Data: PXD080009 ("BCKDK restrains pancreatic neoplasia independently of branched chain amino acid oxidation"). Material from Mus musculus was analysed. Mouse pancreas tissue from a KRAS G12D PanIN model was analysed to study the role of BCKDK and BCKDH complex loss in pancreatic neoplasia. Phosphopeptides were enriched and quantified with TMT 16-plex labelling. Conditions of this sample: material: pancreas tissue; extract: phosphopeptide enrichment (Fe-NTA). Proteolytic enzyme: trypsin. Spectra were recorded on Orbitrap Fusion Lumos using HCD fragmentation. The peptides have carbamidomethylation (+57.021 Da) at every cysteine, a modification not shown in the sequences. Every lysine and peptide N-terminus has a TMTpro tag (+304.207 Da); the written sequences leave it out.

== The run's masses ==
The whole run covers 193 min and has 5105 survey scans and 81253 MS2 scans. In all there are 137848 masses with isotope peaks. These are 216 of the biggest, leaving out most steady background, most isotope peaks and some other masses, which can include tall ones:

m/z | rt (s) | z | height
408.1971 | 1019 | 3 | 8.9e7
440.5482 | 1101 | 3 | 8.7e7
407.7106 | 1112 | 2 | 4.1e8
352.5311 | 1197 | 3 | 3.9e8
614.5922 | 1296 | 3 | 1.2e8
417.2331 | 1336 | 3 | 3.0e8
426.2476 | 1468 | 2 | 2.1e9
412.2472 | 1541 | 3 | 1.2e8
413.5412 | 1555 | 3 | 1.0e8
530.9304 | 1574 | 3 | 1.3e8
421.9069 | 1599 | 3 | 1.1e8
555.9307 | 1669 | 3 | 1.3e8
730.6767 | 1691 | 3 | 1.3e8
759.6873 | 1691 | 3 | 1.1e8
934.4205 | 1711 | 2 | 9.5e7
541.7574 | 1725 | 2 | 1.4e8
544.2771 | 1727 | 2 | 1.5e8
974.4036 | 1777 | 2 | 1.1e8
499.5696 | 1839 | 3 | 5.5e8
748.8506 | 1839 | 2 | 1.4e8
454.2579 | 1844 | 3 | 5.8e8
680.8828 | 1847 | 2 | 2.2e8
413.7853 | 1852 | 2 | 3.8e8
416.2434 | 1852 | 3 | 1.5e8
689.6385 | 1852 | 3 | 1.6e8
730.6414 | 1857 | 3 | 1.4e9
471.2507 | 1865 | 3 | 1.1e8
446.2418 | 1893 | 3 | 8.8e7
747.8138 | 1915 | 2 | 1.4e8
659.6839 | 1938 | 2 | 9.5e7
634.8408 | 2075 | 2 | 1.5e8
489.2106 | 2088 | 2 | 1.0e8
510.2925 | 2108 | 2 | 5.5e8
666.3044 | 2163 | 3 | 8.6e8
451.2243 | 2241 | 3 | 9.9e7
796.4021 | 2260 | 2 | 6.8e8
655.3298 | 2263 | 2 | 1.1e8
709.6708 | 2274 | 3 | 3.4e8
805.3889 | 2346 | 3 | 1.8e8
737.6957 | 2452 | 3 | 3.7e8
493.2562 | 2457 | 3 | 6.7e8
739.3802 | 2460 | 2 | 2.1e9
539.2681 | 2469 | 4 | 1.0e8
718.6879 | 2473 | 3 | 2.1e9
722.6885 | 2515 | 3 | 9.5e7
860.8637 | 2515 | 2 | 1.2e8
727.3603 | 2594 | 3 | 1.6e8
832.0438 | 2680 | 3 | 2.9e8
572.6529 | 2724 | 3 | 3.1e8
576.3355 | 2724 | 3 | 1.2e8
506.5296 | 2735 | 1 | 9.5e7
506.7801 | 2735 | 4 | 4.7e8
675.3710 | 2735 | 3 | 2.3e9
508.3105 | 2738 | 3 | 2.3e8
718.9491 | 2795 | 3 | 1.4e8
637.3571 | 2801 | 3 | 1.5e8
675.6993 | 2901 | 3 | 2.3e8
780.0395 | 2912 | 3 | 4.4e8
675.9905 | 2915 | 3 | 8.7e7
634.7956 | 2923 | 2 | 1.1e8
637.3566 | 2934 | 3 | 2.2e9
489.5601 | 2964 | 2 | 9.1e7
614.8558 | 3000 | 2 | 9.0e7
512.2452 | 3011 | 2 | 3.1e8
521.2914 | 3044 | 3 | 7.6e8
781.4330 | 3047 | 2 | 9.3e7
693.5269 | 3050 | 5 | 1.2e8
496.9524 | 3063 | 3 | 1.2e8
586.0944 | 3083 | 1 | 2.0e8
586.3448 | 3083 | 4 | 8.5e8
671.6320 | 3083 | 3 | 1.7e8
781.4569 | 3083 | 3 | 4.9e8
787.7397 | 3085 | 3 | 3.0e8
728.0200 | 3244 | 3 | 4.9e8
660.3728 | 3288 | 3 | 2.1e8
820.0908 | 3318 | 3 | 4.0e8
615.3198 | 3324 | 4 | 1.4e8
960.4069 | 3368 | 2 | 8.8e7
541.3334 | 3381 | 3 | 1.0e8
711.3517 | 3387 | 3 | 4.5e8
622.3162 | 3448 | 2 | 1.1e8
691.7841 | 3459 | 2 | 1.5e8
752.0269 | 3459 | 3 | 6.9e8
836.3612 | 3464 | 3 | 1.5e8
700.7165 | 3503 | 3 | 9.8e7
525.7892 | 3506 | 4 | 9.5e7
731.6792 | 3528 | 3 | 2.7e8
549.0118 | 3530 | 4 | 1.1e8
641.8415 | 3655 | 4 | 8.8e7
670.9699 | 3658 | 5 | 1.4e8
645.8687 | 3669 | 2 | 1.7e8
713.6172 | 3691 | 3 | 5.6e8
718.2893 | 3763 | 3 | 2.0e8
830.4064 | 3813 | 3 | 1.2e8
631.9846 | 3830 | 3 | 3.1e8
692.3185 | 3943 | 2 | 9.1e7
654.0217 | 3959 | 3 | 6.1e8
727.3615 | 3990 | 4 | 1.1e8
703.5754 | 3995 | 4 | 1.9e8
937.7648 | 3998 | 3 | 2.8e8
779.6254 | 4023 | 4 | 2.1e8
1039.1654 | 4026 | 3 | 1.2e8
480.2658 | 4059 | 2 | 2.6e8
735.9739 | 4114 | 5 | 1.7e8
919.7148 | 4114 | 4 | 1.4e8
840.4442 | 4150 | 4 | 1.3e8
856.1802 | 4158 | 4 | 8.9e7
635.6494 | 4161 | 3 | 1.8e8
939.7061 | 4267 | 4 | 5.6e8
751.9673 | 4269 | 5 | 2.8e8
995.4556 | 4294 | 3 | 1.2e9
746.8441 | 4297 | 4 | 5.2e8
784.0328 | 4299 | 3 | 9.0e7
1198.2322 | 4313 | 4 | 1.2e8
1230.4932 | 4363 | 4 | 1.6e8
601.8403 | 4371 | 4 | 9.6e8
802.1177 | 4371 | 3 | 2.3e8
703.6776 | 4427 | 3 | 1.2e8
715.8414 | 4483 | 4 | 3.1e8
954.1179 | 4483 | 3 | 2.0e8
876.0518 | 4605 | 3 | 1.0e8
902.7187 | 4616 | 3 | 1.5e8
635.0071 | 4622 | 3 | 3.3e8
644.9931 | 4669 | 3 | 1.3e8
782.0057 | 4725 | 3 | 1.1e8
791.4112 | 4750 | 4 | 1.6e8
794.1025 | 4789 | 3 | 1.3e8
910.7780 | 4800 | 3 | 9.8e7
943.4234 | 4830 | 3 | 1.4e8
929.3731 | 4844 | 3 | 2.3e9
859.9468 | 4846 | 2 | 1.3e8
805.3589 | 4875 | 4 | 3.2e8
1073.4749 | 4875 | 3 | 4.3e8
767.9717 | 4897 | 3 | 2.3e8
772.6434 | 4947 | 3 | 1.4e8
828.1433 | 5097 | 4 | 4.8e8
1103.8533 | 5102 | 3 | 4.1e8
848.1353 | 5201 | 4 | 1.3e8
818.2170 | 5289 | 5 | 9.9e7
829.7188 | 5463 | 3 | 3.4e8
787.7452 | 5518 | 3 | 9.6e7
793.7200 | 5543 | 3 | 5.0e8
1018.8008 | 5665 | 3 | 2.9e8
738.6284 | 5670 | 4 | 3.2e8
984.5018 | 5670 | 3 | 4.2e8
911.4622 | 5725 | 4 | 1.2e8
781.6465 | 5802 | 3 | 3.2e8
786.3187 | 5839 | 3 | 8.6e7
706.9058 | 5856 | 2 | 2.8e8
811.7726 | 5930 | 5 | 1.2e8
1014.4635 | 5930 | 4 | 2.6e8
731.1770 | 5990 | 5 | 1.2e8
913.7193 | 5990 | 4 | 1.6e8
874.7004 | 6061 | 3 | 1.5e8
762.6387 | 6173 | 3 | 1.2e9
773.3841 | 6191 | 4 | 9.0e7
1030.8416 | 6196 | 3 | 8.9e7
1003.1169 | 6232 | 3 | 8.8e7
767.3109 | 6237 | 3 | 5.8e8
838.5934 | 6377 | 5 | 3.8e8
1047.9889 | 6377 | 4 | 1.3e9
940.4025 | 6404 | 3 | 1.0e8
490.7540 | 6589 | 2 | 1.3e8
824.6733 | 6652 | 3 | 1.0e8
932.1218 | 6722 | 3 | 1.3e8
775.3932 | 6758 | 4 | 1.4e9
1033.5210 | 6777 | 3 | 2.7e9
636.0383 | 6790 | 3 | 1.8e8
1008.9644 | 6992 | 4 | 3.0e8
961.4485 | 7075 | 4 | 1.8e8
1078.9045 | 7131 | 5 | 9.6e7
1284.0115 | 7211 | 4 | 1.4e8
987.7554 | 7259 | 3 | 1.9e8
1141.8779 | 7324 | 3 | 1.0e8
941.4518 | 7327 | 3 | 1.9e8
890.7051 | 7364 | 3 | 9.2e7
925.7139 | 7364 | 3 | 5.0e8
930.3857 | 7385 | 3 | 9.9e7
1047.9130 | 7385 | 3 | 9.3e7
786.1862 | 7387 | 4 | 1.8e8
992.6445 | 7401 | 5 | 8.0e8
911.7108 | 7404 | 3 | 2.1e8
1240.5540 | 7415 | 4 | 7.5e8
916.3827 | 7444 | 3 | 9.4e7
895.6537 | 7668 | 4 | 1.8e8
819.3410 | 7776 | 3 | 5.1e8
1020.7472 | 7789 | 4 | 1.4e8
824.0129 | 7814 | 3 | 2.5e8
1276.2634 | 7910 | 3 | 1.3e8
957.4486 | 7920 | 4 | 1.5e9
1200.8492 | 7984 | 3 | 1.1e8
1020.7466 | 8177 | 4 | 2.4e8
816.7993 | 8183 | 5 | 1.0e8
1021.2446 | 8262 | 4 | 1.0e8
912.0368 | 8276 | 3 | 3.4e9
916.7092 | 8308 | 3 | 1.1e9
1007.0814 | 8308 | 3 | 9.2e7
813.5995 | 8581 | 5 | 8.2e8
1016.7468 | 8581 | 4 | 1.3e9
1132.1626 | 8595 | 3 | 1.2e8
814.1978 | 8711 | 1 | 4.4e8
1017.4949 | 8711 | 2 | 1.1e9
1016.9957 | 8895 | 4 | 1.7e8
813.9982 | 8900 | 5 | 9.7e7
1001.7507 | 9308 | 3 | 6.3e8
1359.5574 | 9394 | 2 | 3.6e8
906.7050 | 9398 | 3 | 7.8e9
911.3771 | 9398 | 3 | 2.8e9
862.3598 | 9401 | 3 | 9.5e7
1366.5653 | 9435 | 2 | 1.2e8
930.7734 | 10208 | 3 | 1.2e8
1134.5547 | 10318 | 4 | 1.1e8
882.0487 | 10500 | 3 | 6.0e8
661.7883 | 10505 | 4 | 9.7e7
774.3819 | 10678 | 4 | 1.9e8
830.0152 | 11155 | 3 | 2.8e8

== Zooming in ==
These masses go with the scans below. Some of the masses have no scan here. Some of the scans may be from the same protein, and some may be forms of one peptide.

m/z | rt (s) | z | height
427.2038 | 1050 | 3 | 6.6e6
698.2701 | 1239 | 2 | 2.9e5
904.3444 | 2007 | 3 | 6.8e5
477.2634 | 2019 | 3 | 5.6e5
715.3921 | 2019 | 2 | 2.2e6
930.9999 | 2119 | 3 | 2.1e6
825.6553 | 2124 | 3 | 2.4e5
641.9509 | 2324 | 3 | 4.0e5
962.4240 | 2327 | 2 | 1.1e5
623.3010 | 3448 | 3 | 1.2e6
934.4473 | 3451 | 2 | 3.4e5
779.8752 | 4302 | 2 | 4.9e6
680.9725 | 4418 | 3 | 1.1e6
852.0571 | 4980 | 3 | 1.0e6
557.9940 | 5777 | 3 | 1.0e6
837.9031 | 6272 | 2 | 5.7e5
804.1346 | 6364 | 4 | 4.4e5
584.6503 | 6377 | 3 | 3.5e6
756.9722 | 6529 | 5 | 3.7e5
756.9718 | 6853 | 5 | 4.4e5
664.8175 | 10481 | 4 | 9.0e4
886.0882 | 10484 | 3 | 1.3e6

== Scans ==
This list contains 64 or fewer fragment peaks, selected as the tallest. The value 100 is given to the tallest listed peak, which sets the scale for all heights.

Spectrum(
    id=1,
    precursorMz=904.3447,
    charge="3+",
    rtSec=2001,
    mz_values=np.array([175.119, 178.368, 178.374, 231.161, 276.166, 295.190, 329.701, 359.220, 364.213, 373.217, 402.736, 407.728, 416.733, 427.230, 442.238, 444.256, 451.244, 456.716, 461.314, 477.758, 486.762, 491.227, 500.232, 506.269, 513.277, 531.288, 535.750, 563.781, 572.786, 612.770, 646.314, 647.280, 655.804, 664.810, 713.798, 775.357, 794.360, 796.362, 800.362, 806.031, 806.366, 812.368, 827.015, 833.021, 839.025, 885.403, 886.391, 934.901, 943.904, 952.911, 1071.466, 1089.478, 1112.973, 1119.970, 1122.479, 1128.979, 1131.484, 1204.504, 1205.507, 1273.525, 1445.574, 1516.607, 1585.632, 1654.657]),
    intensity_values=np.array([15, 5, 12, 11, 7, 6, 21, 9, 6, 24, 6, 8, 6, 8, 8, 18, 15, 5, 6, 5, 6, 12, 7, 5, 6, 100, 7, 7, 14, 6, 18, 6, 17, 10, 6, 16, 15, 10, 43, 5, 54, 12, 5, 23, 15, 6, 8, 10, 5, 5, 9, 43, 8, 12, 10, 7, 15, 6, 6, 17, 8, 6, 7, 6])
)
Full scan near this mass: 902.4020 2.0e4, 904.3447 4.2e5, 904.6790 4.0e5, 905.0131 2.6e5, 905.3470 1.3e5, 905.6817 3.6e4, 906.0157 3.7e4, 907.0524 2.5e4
Best hit: RQS[+79.9663]SSS[+79.9663]AGDS[+79.9663]DGEQEDSPATR, 50%; RQS[+79.9663]SS[+79.9663]SAGDS[+79.9663]DGEQEDSPATR, 35%
The fragments leave the site open.
Source protein: N-alpha-acetyltransferase 38, NatC auxiliary subunit (Naa38, Q9D2U5)
Matched peaks for the leading candidate:
- y1, 175.12
- b1^2, 231.16
- y2, 276.17
- b2^2, 295.19
- b3-98^2, 329.70
- b4-98^2, 373.22
- b5-98^2, 416.73
- y4-17, 427.23
- y4, 444.26
- b5-18^2, 456.72
- b1, 461.31
- b6-98^2, 500.23
- y5-18, 513.28
- y5, 531.29
- b7-98^2, 535.75
- y6, 646.31
- y7, 775.36
- y8-18, 885.40
- y8-17, 886.39
- y10-18, 1071.47
- y10, 1089.48
- y11, 1204.50
- y11 M+1, 1205.51
- y12-98, 1273.53
- y14-98, 1445.57
- y15-98, 1516.61

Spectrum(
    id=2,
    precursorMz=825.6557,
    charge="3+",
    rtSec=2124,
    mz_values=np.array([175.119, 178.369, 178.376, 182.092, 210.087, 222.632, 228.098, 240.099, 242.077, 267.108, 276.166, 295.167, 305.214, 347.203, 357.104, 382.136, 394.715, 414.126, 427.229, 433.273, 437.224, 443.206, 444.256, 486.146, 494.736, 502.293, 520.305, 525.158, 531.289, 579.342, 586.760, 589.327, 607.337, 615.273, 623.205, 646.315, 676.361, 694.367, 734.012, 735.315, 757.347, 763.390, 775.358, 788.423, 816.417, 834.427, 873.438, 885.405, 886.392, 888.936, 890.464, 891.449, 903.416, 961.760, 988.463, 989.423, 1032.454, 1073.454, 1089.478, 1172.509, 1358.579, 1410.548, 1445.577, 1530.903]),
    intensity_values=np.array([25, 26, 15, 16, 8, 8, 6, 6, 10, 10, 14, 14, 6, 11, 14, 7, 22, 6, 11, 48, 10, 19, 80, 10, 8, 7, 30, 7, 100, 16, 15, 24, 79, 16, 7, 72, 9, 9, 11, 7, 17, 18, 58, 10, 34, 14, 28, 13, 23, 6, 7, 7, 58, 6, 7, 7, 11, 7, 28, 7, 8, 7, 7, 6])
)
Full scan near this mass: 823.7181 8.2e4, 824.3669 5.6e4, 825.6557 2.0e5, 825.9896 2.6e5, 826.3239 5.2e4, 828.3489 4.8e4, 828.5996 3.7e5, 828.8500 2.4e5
Best hit: QSSSS[+79.9663]AGDS[+79.9663]DGEQEDSPATR, 90%; QSSS[+79.9663]SAGDS[+79.9663]DGEQEDSPATR, 5%
The fragments leave the site open.
Source protein: N-alpha-acetyltransferase 38, NatC auxiliary subunit (Naa38, Q9D2U5)
Matched peaks for the leading candidate:
- y1, 175.12
- y4^2, 222.63
- y2, 276.17
- tag ion, 305.21
- y3, 347.20
- y4-17, 427.23
- b1, 433.27
- y8-18^2, 443.21
- y4, 444.26
- b2-18, 502.29
- b2, 520.31
- y5, 531.29
- a3, 579.34
- b3-18, 589.33
- b3, 607.34
- y6, 646.32
- b4-18, 676.36
- b4, 694.37
- y7-18, 757.35
- b5-98, 763.39
- y7, 775.36
- b6-98, 834.43
- y8-18, 885.41
- y8-17, 886.39
- b7-98, 891.45
- y8, 903.42
- b7, 989.42
- y9, 1032.45
- y10, 1089.48
- y14-98, 1445.58

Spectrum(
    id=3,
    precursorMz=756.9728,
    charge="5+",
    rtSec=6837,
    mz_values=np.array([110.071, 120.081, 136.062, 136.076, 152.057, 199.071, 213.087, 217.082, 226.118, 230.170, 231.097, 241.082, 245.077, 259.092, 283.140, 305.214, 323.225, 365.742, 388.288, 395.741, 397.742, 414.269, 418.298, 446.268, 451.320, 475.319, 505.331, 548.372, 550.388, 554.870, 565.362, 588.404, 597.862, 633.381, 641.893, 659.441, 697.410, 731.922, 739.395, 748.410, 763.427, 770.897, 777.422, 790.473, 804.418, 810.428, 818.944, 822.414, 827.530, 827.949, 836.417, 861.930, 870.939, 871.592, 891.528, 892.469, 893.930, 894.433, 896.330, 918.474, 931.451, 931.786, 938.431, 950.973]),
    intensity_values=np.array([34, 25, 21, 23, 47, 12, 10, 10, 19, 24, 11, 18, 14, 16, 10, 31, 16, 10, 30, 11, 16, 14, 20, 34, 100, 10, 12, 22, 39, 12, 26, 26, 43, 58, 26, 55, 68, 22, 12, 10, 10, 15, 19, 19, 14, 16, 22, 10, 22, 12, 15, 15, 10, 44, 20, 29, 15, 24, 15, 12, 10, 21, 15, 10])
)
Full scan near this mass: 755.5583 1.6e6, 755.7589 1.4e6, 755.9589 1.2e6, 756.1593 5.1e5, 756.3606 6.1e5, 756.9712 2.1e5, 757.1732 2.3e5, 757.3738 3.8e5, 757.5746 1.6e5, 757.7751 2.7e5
Best hit: LGLAVIHGEAQCTELDMDDGRHS[+79.9663]PPM[+15.9949]VK, 99%
Source protein: Phosphoribosyl pyrophosphate synthase-associated protein 1 (Prpsap1, Q9D0M1)
Matched peaks:
- imm. H, 110.07
- int. TE-18, 213.09
- int. TE, 231.10
- tag ion, 305.21
- y4-64^2, 365.74
- y4^2, 397.74
- y5-64^2, 414.27
- b1, 418.30
- y5^2, 446.27
- y1, 451.32
- b2, 475.32
- y2, 550.39
- b3, 588.40
- b9^2, 597.86
- b10^2, 633.38
- b4, 659.44
- b11^2, 697.41
- y11-98^2, 770.90
- b12^2, 777.42
- b13-18^2, 818.94
- y5-64, 827.53
- b13^2, 827.95
- y12-98^2, 836.42
- b6, 871.59
- y5, 891.53
- b14^2, 892.47
- y13-98^2, 893.93
- y13-98^2 M+1, 894.43

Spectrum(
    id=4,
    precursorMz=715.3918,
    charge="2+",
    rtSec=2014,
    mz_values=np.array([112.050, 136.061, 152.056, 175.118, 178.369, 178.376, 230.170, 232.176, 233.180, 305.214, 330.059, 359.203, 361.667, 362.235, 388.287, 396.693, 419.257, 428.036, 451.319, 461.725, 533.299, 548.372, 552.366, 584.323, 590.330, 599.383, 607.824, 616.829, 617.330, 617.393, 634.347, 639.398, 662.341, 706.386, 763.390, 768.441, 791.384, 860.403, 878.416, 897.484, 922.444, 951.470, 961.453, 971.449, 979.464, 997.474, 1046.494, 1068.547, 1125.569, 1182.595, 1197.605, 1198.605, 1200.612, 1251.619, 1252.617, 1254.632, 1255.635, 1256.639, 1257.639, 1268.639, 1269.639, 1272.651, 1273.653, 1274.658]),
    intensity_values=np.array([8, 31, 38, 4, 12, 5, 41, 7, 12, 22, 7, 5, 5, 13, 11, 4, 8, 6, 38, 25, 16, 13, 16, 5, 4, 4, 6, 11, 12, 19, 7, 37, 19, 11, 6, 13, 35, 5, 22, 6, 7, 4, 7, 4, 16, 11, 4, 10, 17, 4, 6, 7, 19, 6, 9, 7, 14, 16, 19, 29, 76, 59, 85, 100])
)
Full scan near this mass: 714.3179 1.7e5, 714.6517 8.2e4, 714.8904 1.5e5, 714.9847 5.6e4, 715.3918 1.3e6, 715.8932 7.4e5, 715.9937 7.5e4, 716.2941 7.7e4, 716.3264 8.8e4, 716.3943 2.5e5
Best hit: GGNEESTK, 99%
Source protein: Superoxide dismutase [Cu-Zn] (Sod1, P08228)
Matched peaks:
- tag ion, 305.21
- b1, 362.24
- b2, 419.26
- y1, 451.32
- b3, 533.30
- y2, 552.37
- a4, 634.35
- y3, 639.40
- b4, 662.34
- parent-18^2, 706.39
- a5, 763.39
- y4, 768.44
- b5, 791.38
- b6-18, 860.40
- b6, 878.42
- y5, 897.48
- a7, 951.47
- b7-18, 961.45
- b7, 979.46
- y7, 1068.55

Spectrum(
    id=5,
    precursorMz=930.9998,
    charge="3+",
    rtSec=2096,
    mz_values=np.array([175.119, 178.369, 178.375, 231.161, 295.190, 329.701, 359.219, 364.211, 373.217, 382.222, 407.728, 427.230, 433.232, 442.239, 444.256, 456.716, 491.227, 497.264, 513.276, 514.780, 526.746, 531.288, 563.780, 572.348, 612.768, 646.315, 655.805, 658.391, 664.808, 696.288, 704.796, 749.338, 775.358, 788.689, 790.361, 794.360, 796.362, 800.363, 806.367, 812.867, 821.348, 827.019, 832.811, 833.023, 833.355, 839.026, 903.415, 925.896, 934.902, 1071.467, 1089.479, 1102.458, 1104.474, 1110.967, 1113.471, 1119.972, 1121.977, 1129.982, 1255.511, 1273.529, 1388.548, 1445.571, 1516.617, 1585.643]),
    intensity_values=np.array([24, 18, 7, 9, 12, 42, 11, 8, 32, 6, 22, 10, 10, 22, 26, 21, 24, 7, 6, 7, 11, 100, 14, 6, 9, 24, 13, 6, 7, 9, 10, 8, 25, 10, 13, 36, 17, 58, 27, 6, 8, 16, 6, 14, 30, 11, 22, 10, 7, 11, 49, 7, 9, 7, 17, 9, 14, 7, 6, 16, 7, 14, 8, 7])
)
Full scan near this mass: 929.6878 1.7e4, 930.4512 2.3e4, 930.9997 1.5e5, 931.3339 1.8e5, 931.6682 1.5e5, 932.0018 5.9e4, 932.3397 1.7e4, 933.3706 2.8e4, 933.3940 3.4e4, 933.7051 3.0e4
Against scan 2, the neutral mass is about 316.03 Da heavier. The peaks in common include that scan's y1, y4, y5, y6, y7, y8 and y10.
Best hit: RQS[+79.9663]SS[+79.9663]S[+79.9663]AGDS[+79.9663]DGEQEDSPATR, 90%
Source protein: N-alpha-acetyltransferase 38, NatC auxiliary subunit (Naa38, Q9D2U5)
Matched peaks:
- y1, 175.12
- b1^2, 231.16
- b2^2, 295.19
- b3-98^2, 329.70
- b4-98^2, 373.22
- y4-17, 427.23
- y4, 444.26
- b5-98^2, 456.72
- y5-18, 513.28
- y5, 531.29
- b2-17, 572.35
- y6, 646.32
- b3-98, 658.39
- y7, 775.36
- y8, 903.42
- y10-18, 1071.47
- y10, 1089.48
- y12-98, 1273.53
- y13-98, 1388.55
- y14-98, 1445.57
- y15-98, 1516.62

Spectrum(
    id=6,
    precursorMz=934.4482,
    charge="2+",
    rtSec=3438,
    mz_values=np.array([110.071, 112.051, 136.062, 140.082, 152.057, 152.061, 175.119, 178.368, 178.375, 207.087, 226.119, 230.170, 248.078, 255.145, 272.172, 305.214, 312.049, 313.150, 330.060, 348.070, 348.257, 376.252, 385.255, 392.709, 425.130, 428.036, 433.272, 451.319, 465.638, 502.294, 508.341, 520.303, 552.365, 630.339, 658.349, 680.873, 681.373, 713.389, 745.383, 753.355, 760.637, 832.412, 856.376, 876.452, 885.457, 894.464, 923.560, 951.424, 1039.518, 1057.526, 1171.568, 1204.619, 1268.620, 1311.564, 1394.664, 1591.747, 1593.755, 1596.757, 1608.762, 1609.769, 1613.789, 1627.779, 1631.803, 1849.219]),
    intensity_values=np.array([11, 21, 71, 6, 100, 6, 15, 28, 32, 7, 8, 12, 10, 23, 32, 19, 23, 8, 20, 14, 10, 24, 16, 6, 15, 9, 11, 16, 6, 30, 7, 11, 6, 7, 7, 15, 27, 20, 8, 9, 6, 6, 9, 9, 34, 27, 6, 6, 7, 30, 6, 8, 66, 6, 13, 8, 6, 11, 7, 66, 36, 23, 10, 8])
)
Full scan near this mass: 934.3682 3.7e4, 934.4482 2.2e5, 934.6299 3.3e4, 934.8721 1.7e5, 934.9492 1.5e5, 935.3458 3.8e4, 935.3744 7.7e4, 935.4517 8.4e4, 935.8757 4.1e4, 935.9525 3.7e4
Best hit: AGS[+79.9663]PNPQSSSGELPR, 99%
Source protein: Rho GTPase-activating protein 45 (Arhgap45, Q3TBD2)
Matched peaks:
- y1, 175.12
- y2-17, 255.15
- y2, 272.17
- tag ion, 305.21
- int. PQS, 313.15
- a1, 348.26
- b1, 376.25
- y3, 385.26
- b2, 433.27
- b3-98, 502.29
- y6, 658.35
- b5-98, 713.39
- y7, 745.38
- y8, 832.41
- parent-98^2, 885.46
- y10-18, 1039.52
- y10, 1057.53
- y11, 1171.57
- y12, 1268.62
- y14-98, 1394.66

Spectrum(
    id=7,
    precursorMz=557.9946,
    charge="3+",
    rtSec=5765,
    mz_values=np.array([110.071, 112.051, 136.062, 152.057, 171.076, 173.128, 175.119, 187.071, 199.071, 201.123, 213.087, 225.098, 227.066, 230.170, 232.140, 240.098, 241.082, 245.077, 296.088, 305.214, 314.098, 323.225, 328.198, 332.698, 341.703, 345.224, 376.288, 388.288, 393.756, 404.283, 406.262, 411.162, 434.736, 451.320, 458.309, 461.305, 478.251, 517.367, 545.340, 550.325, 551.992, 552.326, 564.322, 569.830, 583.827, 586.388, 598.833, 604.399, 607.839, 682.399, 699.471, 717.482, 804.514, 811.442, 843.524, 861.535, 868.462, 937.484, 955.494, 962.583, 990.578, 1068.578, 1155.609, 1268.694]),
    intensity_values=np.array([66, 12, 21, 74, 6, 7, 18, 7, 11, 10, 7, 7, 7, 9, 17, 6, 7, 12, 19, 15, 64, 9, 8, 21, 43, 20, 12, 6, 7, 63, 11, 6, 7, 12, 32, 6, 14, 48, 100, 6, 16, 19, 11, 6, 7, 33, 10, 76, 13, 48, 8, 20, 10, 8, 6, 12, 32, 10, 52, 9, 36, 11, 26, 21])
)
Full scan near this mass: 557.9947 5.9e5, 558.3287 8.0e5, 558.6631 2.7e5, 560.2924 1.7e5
Best hit: VISLSGEHSIIGR, 99%
Source protein: Superoxide dismutase [Cu-Zn] (Sod1, P08228)
Matched peaks:
- imm. H, 110.07
- int. IS-28, 173.13
- y1, 175.12
- int. GE, 187.07
- int. IS, 201.12
- int. HS, 225.10
- y2, 232.14
- tag ion, 305.21
- y3-17, 328.20
- y6-18^2, 332.70
- y6^2, 341.70
- y3, 345.22
- a1, 376.29
- b1, 404.28
- int. SGEH, 411.16
- y8^2, 434.74
- y4, 458.31
- y9^2, 478.25
- b2, 517.37
- y5, 545.34
- parent-18^3, 551.99
- parent-18^3 M+1, 552.33
- b8^2, 564.32
- b3-18, 586.39
- b9-18^2, 598.83
- b3, 604.40
- b9^2, 607.84
- y6, 682.40
- b4-18, 699.47
- b4, 717.48
- b5, 804.51
- y7, 811.44
- b6-18, 843.52
- b6, 861.54
- y8, 868.46
- y9-18, 937.48
- y9, 955.49
- a7, 962.58
- b7, 990.58
- y10, 1068.58
- y11, 1155.61
- y12, 1268.69

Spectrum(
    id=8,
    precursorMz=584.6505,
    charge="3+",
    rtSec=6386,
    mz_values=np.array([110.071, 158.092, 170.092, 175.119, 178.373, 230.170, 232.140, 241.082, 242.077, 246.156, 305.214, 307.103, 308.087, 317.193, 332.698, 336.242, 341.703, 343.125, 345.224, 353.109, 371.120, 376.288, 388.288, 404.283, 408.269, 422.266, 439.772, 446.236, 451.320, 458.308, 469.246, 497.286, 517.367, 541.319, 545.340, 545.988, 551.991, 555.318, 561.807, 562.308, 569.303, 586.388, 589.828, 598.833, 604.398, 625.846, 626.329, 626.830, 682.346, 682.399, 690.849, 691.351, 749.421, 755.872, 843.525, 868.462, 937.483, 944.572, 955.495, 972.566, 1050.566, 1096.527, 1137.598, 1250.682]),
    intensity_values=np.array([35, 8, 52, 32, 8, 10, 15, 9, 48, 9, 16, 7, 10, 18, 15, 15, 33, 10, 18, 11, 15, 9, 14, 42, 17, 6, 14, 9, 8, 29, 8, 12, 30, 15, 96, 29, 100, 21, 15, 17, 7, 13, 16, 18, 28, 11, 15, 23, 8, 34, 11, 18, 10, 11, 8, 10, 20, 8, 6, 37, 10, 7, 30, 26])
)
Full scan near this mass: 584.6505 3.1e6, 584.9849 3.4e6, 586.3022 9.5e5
Against scan 7, the neutral mass is about 79.97 Da heavier. Recurring here: scan 7's y1, y2, y3, y4, y5, y6, y6^2 and y8.
Best hit: VISLS[+79.9663]GEHSIIGR, 99%
Source protein: Superoxide dismutase [Cu-Zn] (Sod1, P08228)
Matched peaks:
- imm. H, 110.07
- y1-17, 158.09
- y1, 175.12
- y2, 232.14
- tag ion, 305.21
- y6-18^2, 332.70
- y6^2, 341.70
- y3, 345.22
- a1, 376.29
- b1, 404.28
- y4, 458.31
- y9-98^2, 469.25
- b2, 517.37
- y5, 545.34
- parent-98^3, 551.99
- b8-98^2, 555.32
- y11-98^2, 569.30
- b3-18, 586.39
- b9-98^2, 598.83
- b3, 604.40
- y12-98^2, 625.85
- y6, 682.40
- b6-98, 843.53
- y8, 868.46
- y9-98, 937.48
- b7-98, 972.57
- y10-98, 1050.57
- y11-98, 1137.60
- y12-98, 1250.68

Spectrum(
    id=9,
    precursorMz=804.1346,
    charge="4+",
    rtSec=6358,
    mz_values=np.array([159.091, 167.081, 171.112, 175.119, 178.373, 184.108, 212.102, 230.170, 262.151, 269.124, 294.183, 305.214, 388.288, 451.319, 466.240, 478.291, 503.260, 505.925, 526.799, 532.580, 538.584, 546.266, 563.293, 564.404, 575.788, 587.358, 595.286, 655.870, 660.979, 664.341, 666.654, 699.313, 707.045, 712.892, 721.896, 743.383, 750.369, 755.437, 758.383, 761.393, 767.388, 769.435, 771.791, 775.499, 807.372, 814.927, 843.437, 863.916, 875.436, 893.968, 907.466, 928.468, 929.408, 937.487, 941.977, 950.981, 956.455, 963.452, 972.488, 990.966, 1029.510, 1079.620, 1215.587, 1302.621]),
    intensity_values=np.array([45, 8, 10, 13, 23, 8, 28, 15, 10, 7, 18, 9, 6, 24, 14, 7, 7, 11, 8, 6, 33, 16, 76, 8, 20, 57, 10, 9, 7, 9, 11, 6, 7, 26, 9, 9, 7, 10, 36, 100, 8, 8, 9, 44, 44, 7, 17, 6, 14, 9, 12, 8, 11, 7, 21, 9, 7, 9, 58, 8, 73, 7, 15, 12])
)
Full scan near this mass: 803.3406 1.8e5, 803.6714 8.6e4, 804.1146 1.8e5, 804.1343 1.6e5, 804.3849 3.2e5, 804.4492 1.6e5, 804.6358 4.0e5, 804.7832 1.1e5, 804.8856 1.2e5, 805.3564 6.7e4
Best hit: unknown

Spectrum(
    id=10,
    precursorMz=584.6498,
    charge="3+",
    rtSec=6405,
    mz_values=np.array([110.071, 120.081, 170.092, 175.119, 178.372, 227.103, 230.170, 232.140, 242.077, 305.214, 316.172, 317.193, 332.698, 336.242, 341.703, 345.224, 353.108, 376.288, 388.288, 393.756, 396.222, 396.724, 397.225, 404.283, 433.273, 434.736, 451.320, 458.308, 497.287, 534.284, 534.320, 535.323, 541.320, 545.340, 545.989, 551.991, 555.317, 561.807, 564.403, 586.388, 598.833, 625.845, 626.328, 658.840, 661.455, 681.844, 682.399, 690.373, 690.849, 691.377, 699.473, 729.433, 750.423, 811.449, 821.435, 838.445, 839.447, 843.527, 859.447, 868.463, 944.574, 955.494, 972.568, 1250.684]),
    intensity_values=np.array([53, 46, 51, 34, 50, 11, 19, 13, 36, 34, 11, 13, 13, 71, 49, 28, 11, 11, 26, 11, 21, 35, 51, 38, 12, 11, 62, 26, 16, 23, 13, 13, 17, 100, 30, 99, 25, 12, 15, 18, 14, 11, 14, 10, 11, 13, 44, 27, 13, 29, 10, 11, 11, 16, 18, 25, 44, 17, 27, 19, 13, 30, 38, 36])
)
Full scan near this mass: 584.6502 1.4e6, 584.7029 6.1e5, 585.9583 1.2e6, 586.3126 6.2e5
The same precursor as scan 8 and at about the same time. A modification may sit on another residue here, which would move the fragments between the two sites. The peaks in common include scan 8's y1, y2, y3, y4, y5, y6, y6^2 and y8.
Best hit: VIS[+79.9663]LSGEHSIIGR, 98%
Source protein: Superoxide dismutase [Cu-Zn] (Sod1, P08228)
Matched peaks:
- imm. H, 110.07
- y1, 175.12
- y2, 232.14
- tag ion, 305.21
- y6-18^2, 332.70
- y6^2, 341.70
- y3, 345.22
- a1, 376.29
- b1, 404.28
- y8^2, 434.74
- y4, 458.31
- y5, 545.34
- parent-98^3, 551.99
- b8-98^2, 555.32
- b3-98, 586.39
- b9-98^2, 598.83
- y12-98^2, 625.85
- y6, 682.40
- b4-98, 699.47
- y7, 811.45
- b6-98, 843.53
- y8, 868.46
- y9, 955.49
- b7-98, 972.57
- y12-98, 1250.68

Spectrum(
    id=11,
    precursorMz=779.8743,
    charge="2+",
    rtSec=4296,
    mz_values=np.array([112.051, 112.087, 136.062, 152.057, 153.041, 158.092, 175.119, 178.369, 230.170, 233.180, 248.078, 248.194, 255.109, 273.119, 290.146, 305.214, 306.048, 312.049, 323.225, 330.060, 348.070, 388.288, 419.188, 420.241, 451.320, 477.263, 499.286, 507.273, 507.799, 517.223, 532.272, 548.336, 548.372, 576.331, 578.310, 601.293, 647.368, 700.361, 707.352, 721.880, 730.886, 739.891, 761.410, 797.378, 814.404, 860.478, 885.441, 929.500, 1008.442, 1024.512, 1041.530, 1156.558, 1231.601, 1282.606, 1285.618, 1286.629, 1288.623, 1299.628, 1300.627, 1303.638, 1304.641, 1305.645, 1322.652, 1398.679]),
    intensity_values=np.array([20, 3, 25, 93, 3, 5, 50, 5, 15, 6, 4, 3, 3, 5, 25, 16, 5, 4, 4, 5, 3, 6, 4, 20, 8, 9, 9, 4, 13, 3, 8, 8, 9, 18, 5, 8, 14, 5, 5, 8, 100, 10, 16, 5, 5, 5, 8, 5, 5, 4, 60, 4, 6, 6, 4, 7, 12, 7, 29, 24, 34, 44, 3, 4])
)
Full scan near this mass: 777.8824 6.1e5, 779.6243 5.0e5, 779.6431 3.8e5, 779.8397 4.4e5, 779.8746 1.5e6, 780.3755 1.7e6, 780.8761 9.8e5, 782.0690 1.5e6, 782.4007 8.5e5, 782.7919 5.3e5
Best hit: DGVANVS[+79.9663]IEDR, 99%
Source protein: Superoxide dismutase [Cu-Zn] (Sod1, P08228)
Matched peaks:
- imm. R-17, 112.09
- y1-17, 158.09
- y1, 175.12
- y2-17, 273.12
- y2, 290.15
- tag ion, 305.21
- y3, 419.19
- b1, 420.24
- b2, 477.26
- y4, 532.27
- a3, 548.34
- b3, 576.33
- y5-98, 601.29
- b4, 647.37
- y6-98, 700.36
- parent-98^2, 730.89
- b5, 761.41
- y7-98, 814.40
- b6, 860.48
- y8-98, 885.44
- b7-98, 929.50
- y10-98, 1041.53

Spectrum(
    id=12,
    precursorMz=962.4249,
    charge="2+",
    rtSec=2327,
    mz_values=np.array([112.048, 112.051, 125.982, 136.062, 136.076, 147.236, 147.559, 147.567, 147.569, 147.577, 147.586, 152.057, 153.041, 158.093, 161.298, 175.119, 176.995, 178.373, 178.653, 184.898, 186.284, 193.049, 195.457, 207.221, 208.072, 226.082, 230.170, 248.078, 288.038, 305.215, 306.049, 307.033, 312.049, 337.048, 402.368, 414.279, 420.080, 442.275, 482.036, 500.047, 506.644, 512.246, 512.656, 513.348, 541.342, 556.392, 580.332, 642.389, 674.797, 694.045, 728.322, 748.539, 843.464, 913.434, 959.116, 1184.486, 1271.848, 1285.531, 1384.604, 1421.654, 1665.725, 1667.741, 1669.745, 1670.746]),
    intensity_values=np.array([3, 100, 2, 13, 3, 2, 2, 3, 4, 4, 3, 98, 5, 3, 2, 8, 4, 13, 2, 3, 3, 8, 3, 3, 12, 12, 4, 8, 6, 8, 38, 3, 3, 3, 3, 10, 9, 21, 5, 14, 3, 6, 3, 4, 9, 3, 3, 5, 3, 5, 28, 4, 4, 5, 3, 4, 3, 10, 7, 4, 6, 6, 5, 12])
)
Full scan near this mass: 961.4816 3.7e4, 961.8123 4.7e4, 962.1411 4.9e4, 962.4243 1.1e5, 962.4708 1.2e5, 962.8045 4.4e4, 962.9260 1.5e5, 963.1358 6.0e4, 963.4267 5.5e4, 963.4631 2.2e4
Best hit: HVTSNAS[+79.9663]DSESSYR, 90%; HVTS[+79.9663]NASDSESSYR, 10%
The fragments leave the site open.
Source protein: Isoform 3 of Disks large homolog 1 (Dlg1, Q811D0-3) (or a close relative)
Matched peaks for the leading candidate:
- imm. Y, 136.08
- y1-17, 158.09
- y1, 175.12
- tag ion, 305.22
- a1, 414.28
- b1, 442.28
- y4, 512.25
- a2, 513.35
- b2, 541.34
- b3, 642.39
- y6, 728.32
- b5, 843.46
- parent-98^2, 913.43
- y11-98, 1184.49
- y12-98, 1285.53
- y13-98, 1384.60

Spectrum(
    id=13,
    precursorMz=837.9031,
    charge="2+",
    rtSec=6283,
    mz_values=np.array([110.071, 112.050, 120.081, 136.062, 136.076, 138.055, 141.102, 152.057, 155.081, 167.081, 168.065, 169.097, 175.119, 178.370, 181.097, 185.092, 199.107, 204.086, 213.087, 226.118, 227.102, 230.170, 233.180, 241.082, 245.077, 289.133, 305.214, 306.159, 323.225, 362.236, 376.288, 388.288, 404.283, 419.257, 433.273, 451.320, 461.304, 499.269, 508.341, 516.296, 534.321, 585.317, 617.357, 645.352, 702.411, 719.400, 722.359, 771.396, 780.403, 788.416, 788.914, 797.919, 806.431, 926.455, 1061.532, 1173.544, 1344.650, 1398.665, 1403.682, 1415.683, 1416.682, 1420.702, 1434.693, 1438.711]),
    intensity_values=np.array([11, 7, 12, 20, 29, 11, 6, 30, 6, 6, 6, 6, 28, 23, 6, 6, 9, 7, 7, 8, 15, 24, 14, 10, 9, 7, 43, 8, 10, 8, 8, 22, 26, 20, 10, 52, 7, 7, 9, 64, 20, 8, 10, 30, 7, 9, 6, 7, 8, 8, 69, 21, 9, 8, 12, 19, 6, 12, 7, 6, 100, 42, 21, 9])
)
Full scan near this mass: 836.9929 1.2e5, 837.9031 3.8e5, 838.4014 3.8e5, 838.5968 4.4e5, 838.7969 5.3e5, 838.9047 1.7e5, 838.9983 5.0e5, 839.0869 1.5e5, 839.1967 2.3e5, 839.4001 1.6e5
Best hit: VSNNSWS[+79.9663]PIMR, 99%
Source protein: Rho GTPase-activating protein 45 (Arhgap45, Q3TBD2)
Matched peaks:
- y1, 175.12
- y2-17, 289.13
- tag ion, 305.21
- y2, 306.16
- a1, 376.29
- b1, 404.28
- y4-17, 499.27
- y4, 516.30
- y5-98, 585.32
- b4, 719.40
- y6-98, 771.40
- b5-18, 788.42
- parent-98^2, 788.91
- b5, 806.43
- b7-98, 1061.53
- y10-98, 1173.54

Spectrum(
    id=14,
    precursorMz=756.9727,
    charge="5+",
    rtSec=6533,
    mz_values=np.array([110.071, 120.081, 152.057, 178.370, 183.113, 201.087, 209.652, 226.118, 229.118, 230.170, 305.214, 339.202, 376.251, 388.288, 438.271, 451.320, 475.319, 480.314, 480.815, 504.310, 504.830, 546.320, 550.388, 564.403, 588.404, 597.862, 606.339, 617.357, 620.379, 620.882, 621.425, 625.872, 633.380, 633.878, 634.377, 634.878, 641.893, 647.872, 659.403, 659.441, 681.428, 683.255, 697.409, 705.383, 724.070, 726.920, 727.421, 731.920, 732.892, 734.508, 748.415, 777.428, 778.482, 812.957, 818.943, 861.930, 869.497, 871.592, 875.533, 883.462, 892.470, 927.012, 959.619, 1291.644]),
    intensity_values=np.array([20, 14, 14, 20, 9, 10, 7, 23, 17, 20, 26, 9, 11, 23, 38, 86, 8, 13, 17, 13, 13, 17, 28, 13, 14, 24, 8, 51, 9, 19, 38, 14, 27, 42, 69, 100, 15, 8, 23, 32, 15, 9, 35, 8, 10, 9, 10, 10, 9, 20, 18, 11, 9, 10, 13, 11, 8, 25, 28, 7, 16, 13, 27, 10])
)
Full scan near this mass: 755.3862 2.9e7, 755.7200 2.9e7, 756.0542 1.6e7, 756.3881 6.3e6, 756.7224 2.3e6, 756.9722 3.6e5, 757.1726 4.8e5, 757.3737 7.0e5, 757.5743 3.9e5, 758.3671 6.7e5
The same precursor as scan 3, but 5 min earlier. A modification may sit on another residue here, which would move the fragments between the two sites. Shared peaks include scan 3's b6, b9^2, b10^2, b11^2, b12^2, b14^2, y1 and y2.
Best hit: LGLAVIHGEAQCTELDM[+15.9949]DDGRHS[+79.9663]PPMVK, 98%
Source protein: Phosphoribosyl pyrophosphate synthase-associated protein 1 (Prpsap1, Q9D0M1)
Matched peaks:
- imm. H, 110.07
- tag ion, 305.21
- y5^2, 438.27
- y1, 451.32
- b2, 475.32
- b7^2, 504.83
- y2, 550.39
- b3, 588.40
- b9^2, 597.86
- b10^2, 633.38
- y9-98^2, 647.87
- b4, 659.44
- y3, 681.43
- b11^2, 697.41
- y10-98^2, 705.38
- b12^2, 777.43
- y4, 778.48
- b13-18^2, 818.94
- b6, 871.59
- y5, 875.53
- b14-18^2, 883.46
- b14^2, 892.47

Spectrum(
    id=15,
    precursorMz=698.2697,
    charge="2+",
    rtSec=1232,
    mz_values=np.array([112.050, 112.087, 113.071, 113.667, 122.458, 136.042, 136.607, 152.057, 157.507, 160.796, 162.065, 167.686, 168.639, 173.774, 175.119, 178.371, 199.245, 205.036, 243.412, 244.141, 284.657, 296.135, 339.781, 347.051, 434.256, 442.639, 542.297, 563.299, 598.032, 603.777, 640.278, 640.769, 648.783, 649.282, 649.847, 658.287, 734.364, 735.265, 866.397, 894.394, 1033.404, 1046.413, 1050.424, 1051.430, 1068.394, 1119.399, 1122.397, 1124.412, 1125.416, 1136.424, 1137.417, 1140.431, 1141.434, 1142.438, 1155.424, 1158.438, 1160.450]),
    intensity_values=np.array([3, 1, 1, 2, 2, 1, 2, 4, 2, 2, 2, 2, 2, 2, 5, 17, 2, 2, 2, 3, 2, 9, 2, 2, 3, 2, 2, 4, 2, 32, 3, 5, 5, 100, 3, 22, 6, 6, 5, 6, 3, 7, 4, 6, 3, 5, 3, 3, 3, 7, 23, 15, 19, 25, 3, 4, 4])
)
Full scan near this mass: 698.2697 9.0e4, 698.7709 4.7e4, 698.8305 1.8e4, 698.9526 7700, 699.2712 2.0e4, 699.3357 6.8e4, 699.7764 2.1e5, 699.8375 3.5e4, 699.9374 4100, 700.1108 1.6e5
Best hit: EENGCCS[+79.9663]R, 99%
Source protein: N-alpha-acetyltransferase 38, NatC auxiliary subunit (Naa38, Q9D2U5)
Matched peaks:
- imm. R-17, 112.09
- y1, 175.12
- y2-98, 244.14
- b1, 434.26
- b2, 563.30
- parent-98^2, 649.28
- b4, 734.36
- y6-98, 735.27
- a5, 866.40
- b5, 894.39

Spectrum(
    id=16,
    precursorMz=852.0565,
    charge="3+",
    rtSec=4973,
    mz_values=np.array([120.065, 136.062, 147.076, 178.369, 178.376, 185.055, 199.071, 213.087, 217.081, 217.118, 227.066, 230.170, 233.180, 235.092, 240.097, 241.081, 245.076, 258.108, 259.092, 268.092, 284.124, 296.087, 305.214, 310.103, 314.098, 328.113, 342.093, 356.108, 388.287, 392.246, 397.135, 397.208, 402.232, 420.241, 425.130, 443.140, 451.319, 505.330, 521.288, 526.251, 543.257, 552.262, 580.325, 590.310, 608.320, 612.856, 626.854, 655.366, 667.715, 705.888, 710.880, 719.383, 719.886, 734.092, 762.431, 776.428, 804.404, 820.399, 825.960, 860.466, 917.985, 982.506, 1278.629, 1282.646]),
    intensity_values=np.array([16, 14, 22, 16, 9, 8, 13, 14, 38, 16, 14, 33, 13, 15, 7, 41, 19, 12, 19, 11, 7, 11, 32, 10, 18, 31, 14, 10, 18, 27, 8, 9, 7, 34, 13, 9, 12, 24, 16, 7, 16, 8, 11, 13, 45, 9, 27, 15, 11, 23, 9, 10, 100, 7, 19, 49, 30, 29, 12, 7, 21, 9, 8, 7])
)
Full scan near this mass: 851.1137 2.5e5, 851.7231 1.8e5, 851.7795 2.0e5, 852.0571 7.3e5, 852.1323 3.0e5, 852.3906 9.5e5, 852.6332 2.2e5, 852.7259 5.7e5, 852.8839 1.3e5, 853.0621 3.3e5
Best hit: DTSPDKGELVS[+79.9663]DEEEDT, 99%
Source protein: TBC1 domain family member 2B (Tbc1d2b, Q3U0J8)
Matched peaks:
- y1, 120.07
- int. PD, 213.09
- y2-18, 217.08
- int. DE-18, 227.07
- y2, 235.09
- int. EE-18, 241.08
- int. DE, 245.08
- int. EE, 259.09
- tag ion, 305.21
- a1, 392.25
- b1, 420.24
- b2, 521.29
- a3, 580.33
- b3-18, 590.31
- b3, 608.32
- b6^2, 626.85
- b7^2, 655.37
- b8-18^2, 710.88
- b8^2, 719.89
- b9^2, 776.43
- b5, 820.40
- b10^2, 825.96
- b11-98^2, 860.47
- b12-98^2, 917.99
- b13-98^2, 982.51

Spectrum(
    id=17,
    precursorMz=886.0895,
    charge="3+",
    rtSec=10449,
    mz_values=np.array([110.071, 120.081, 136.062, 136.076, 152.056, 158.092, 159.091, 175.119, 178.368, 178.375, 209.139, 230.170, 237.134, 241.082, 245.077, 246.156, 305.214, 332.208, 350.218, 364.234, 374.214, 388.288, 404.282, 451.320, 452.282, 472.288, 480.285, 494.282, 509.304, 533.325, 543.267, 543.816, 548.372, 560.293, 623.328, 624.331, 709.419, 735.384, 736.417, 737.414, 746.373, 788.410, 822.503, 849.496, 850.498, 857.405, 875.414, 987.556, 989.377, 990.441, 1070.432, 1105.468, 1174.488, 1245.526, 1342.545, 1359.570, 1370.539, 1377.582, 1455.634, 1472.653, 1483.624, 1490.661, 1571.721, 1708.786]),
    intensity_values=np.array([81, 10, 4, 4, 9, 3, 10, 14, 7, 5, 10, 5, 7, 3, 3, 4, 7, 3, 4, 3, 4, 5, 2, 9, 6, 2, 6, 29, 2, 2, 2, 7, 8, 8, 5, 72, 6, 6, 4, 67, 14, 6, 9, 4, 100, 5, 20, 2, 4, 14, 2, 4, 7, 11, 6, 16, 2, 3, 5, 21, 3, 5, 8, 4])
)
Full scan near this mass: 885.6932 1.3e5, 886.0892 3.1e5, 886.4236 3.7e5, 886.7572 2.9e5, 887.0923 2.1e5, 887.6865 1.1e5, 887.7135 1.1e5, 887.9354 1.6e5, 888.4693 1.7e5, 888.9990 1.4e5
Best hit: FGDILHVINAS[+79.9663]DDEWWQAR, 99%
Source protein: Isoform 3 of Disks large homolog 1 (Dlg1, Q811D0-3) (or a close relative)
Matched peaks:
- imm. H, 110.07
- imm. F, 120.08
- y1-17, 158.09
- imm. W, 159.09
- y1, 175.12
- int. HV-28, 209.14
- int. HV, 237.13
- int. DE, 245.08
- y2, 246.16
- tag ion, 305.21
- int. LHV, 350.22
- int. ILH, 364.23
- y3, 374.21
- b1, 452.28
- b6^2, 494.28
- b2, 509.30
- y4-17, 543.27
- b7^2, 543.82
- y4, 560.29
- b3, 624.33
- a4, 709.42
- b4, 737.41
- y5, 746.37
- a5, 822.50
- b5, 850.50
- y6-18, 857.41
- y6, 875.41
- b6, 987.56
- y7, 990.44
- y8, 1105.47
- y9-98, 1174.49
- y10-98, 1245.53
- y11-98, 1359.57
- y12-98, 1472.65
- y13-98, 1571.72
- y14-98, 1708.79

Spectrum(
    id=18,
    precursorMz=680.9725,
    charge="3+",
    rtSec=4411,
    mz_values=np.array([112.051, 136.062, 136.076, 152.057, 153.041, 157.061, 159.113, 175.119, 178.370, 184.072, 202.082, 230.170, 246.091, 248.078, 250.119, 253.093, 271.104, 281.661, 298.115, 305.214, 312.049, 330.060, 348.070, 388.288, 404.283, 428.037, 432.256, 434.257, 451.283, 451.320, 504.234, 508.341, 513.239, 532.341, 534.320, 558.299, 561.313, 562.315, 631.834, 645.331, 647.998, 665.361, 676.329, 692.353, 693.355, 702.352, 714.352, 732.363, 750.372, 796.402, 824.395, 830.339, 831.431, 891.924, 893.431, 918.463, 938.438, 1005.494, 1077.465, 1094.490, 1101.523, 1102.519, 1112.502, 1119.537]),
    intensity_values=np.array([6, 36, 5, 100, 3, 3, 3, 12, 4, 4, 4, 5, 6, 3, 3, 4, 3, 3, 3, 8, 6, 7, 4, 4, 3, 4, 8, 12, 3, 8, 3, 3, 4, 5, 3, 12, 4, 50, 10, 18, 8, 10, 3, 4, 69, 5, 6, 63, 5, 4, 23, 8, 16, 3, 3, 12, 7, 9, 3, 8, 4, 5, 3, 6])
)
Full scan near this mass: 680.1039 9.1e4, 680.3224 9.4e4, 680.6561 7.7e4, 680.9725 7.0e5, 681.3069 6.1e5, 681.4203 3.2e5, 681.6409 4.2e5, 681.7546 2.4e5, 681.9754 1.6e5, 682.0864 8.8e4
Best hit: EQMMNSSVSSGS[+79.9663]GSLR, 85%; EQMMNSSVSS[+79.9663]GSGSLR, 10%
The fragments leave the site open.
Source protein: Isoform 3 of Disks large homolog 1 (Dlg1, Q811D0-3) (or a close relative)
Matched peaks for the leading candidate:
- y1, 175.12
- int. NS-18, 184.07
- int. NS, 202.08
- int. MN, 246.09
- tag ion, 305.21
- y4, 432.26
- b1, 434.26
- a2, 534.32
- y6-98, 558.30
- b2, 562.32
- y7-98, 645.33
- a3, 665.36
- b3-17, 676.33
- b3, 693.36
- y8-98, 732.36
- a4, 796.40
- b4, 824.40
- y8, 830.34
- y9-98, 831.43
- y10-98, 918.46
- b5, 938.44
- y11-98, 1005.49
- b7-18, 1094.49
- b7, 1112.50
- y12-98, 1119.54

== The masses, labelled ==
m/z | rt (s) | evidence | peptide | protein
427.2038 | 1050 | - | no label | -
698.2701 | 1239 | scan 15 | EENGCCS[+79.9663]R | Naa38
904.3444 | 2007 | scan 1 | RQS[+79.9663]SSS[+79.9663]AGDS[+79.9663]DGEQEDSPATR (site uncertain) | Naa38
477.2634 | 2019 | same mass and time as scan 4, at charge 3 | GGNEESTK | Sod1
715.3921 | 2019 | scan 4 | GGNEESTK | Sod1
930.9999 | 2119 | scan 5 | RQS[+79.9663]SS[+79.9663]S[+79.9663]AGDS[+79.9663]DGEQEDSPATR | Naa38
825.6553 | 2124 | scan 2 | QSSSS[+79.9663]AGDS[+79.9663]DGEQEDSPATR (site uncertain) | Naa38
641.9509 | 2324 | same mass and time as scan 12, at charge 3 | HVTSNAS[+79.9663]DSESSYR (site uncertain) | Dlg1 (or a close relative)
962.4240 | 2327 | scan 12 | HVTSNAS[+79.9663]DSESSYR (site uncertain) | Dlg1 (or a close relative)
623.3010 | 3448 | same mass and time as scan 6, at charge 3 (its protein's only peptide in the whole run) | AGS[+79.9663]PNPQSSSGELPR | Arhgap45 (rests on one peptide)
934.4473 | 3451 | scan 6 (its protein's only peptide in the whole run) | AGS[+79.9663]PNPQSSSGELPR | Arhgap45 (rests on one peptide)
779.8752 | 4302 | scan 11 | DGVANVS[+79.9663]IEDR | Sod1
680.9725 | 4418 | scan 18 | EQMMNSSVSSGS[+79.9663]GSLR (site uncertain) | Dlg1 (or a close relative)
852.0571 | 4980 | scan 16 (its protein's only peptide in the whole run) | DTSPDKGELVS[+79.9663]DEEEDT | Tbc1d2b (rests on one peptide)
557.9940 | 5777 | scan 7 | VISLSGEHSIIGR | Sod1
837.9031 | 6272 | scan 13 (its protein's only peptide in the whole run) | VSNNSWS[+79.9663]PIMR | Arhgap45 (rests on one peptide)
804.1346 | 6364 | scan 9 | no label | -
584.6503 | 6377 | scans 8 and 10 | VISLS[+79.9663]GEHSIIGR | Sod1
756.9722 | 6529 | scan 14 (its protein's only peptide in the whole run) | LGLAVIHGEAQCTELDM[+15.9949]DDGRHS[+79.9663]PPMVK | Prpsap1 (rests on one peptide)
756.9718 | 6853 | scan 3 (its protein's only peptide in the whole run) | LGLAVIHGEAQCTELDMDDGRHS[+79.9663]PPM[+15.9949]VK | Prpsap1 (rests on one peptide)
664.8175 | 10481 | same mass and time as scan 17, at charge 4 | FGDILHVINAS[+79.9663]DDEWWQAR | Dlg1 (or a close relative)
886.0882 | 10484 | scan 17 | FGDILHVINAS[+79.9663]DDEWWQAR | Dlg1 (or a close relative)

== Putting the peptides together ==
- Scans 1, 2, 5 and 15: 3 peptides of N-alpha-acetyltransferase 38, NatC auxiliary subunit (Naa38, Q9D2U5). These scans cover residues 12-40 of its 125 residues.
- Scans 4, 7, 8, 10 and 11: 3 peptides of Superoxide dismutase [Cu-Zn] (Sod1, P08228). These scans cover residues 93-116 and 130-137 of its 154 residues.
- Scans 6 and 13: 2 peptides of Rho GTPase-activating protein 45 (Arhgap45, Q3TBD2). These scans cover residues 21-35 and 562-572 of its 1116 residues.
- Scans 12, 17 and 18: 3 peptides of Isoform 3 of Disks large homolog 1 (Dlg1, Q811D0-3). These scans cover residues 562-577, 609-627 and 704-717 of its 927 residues. Each could also come from a close relative.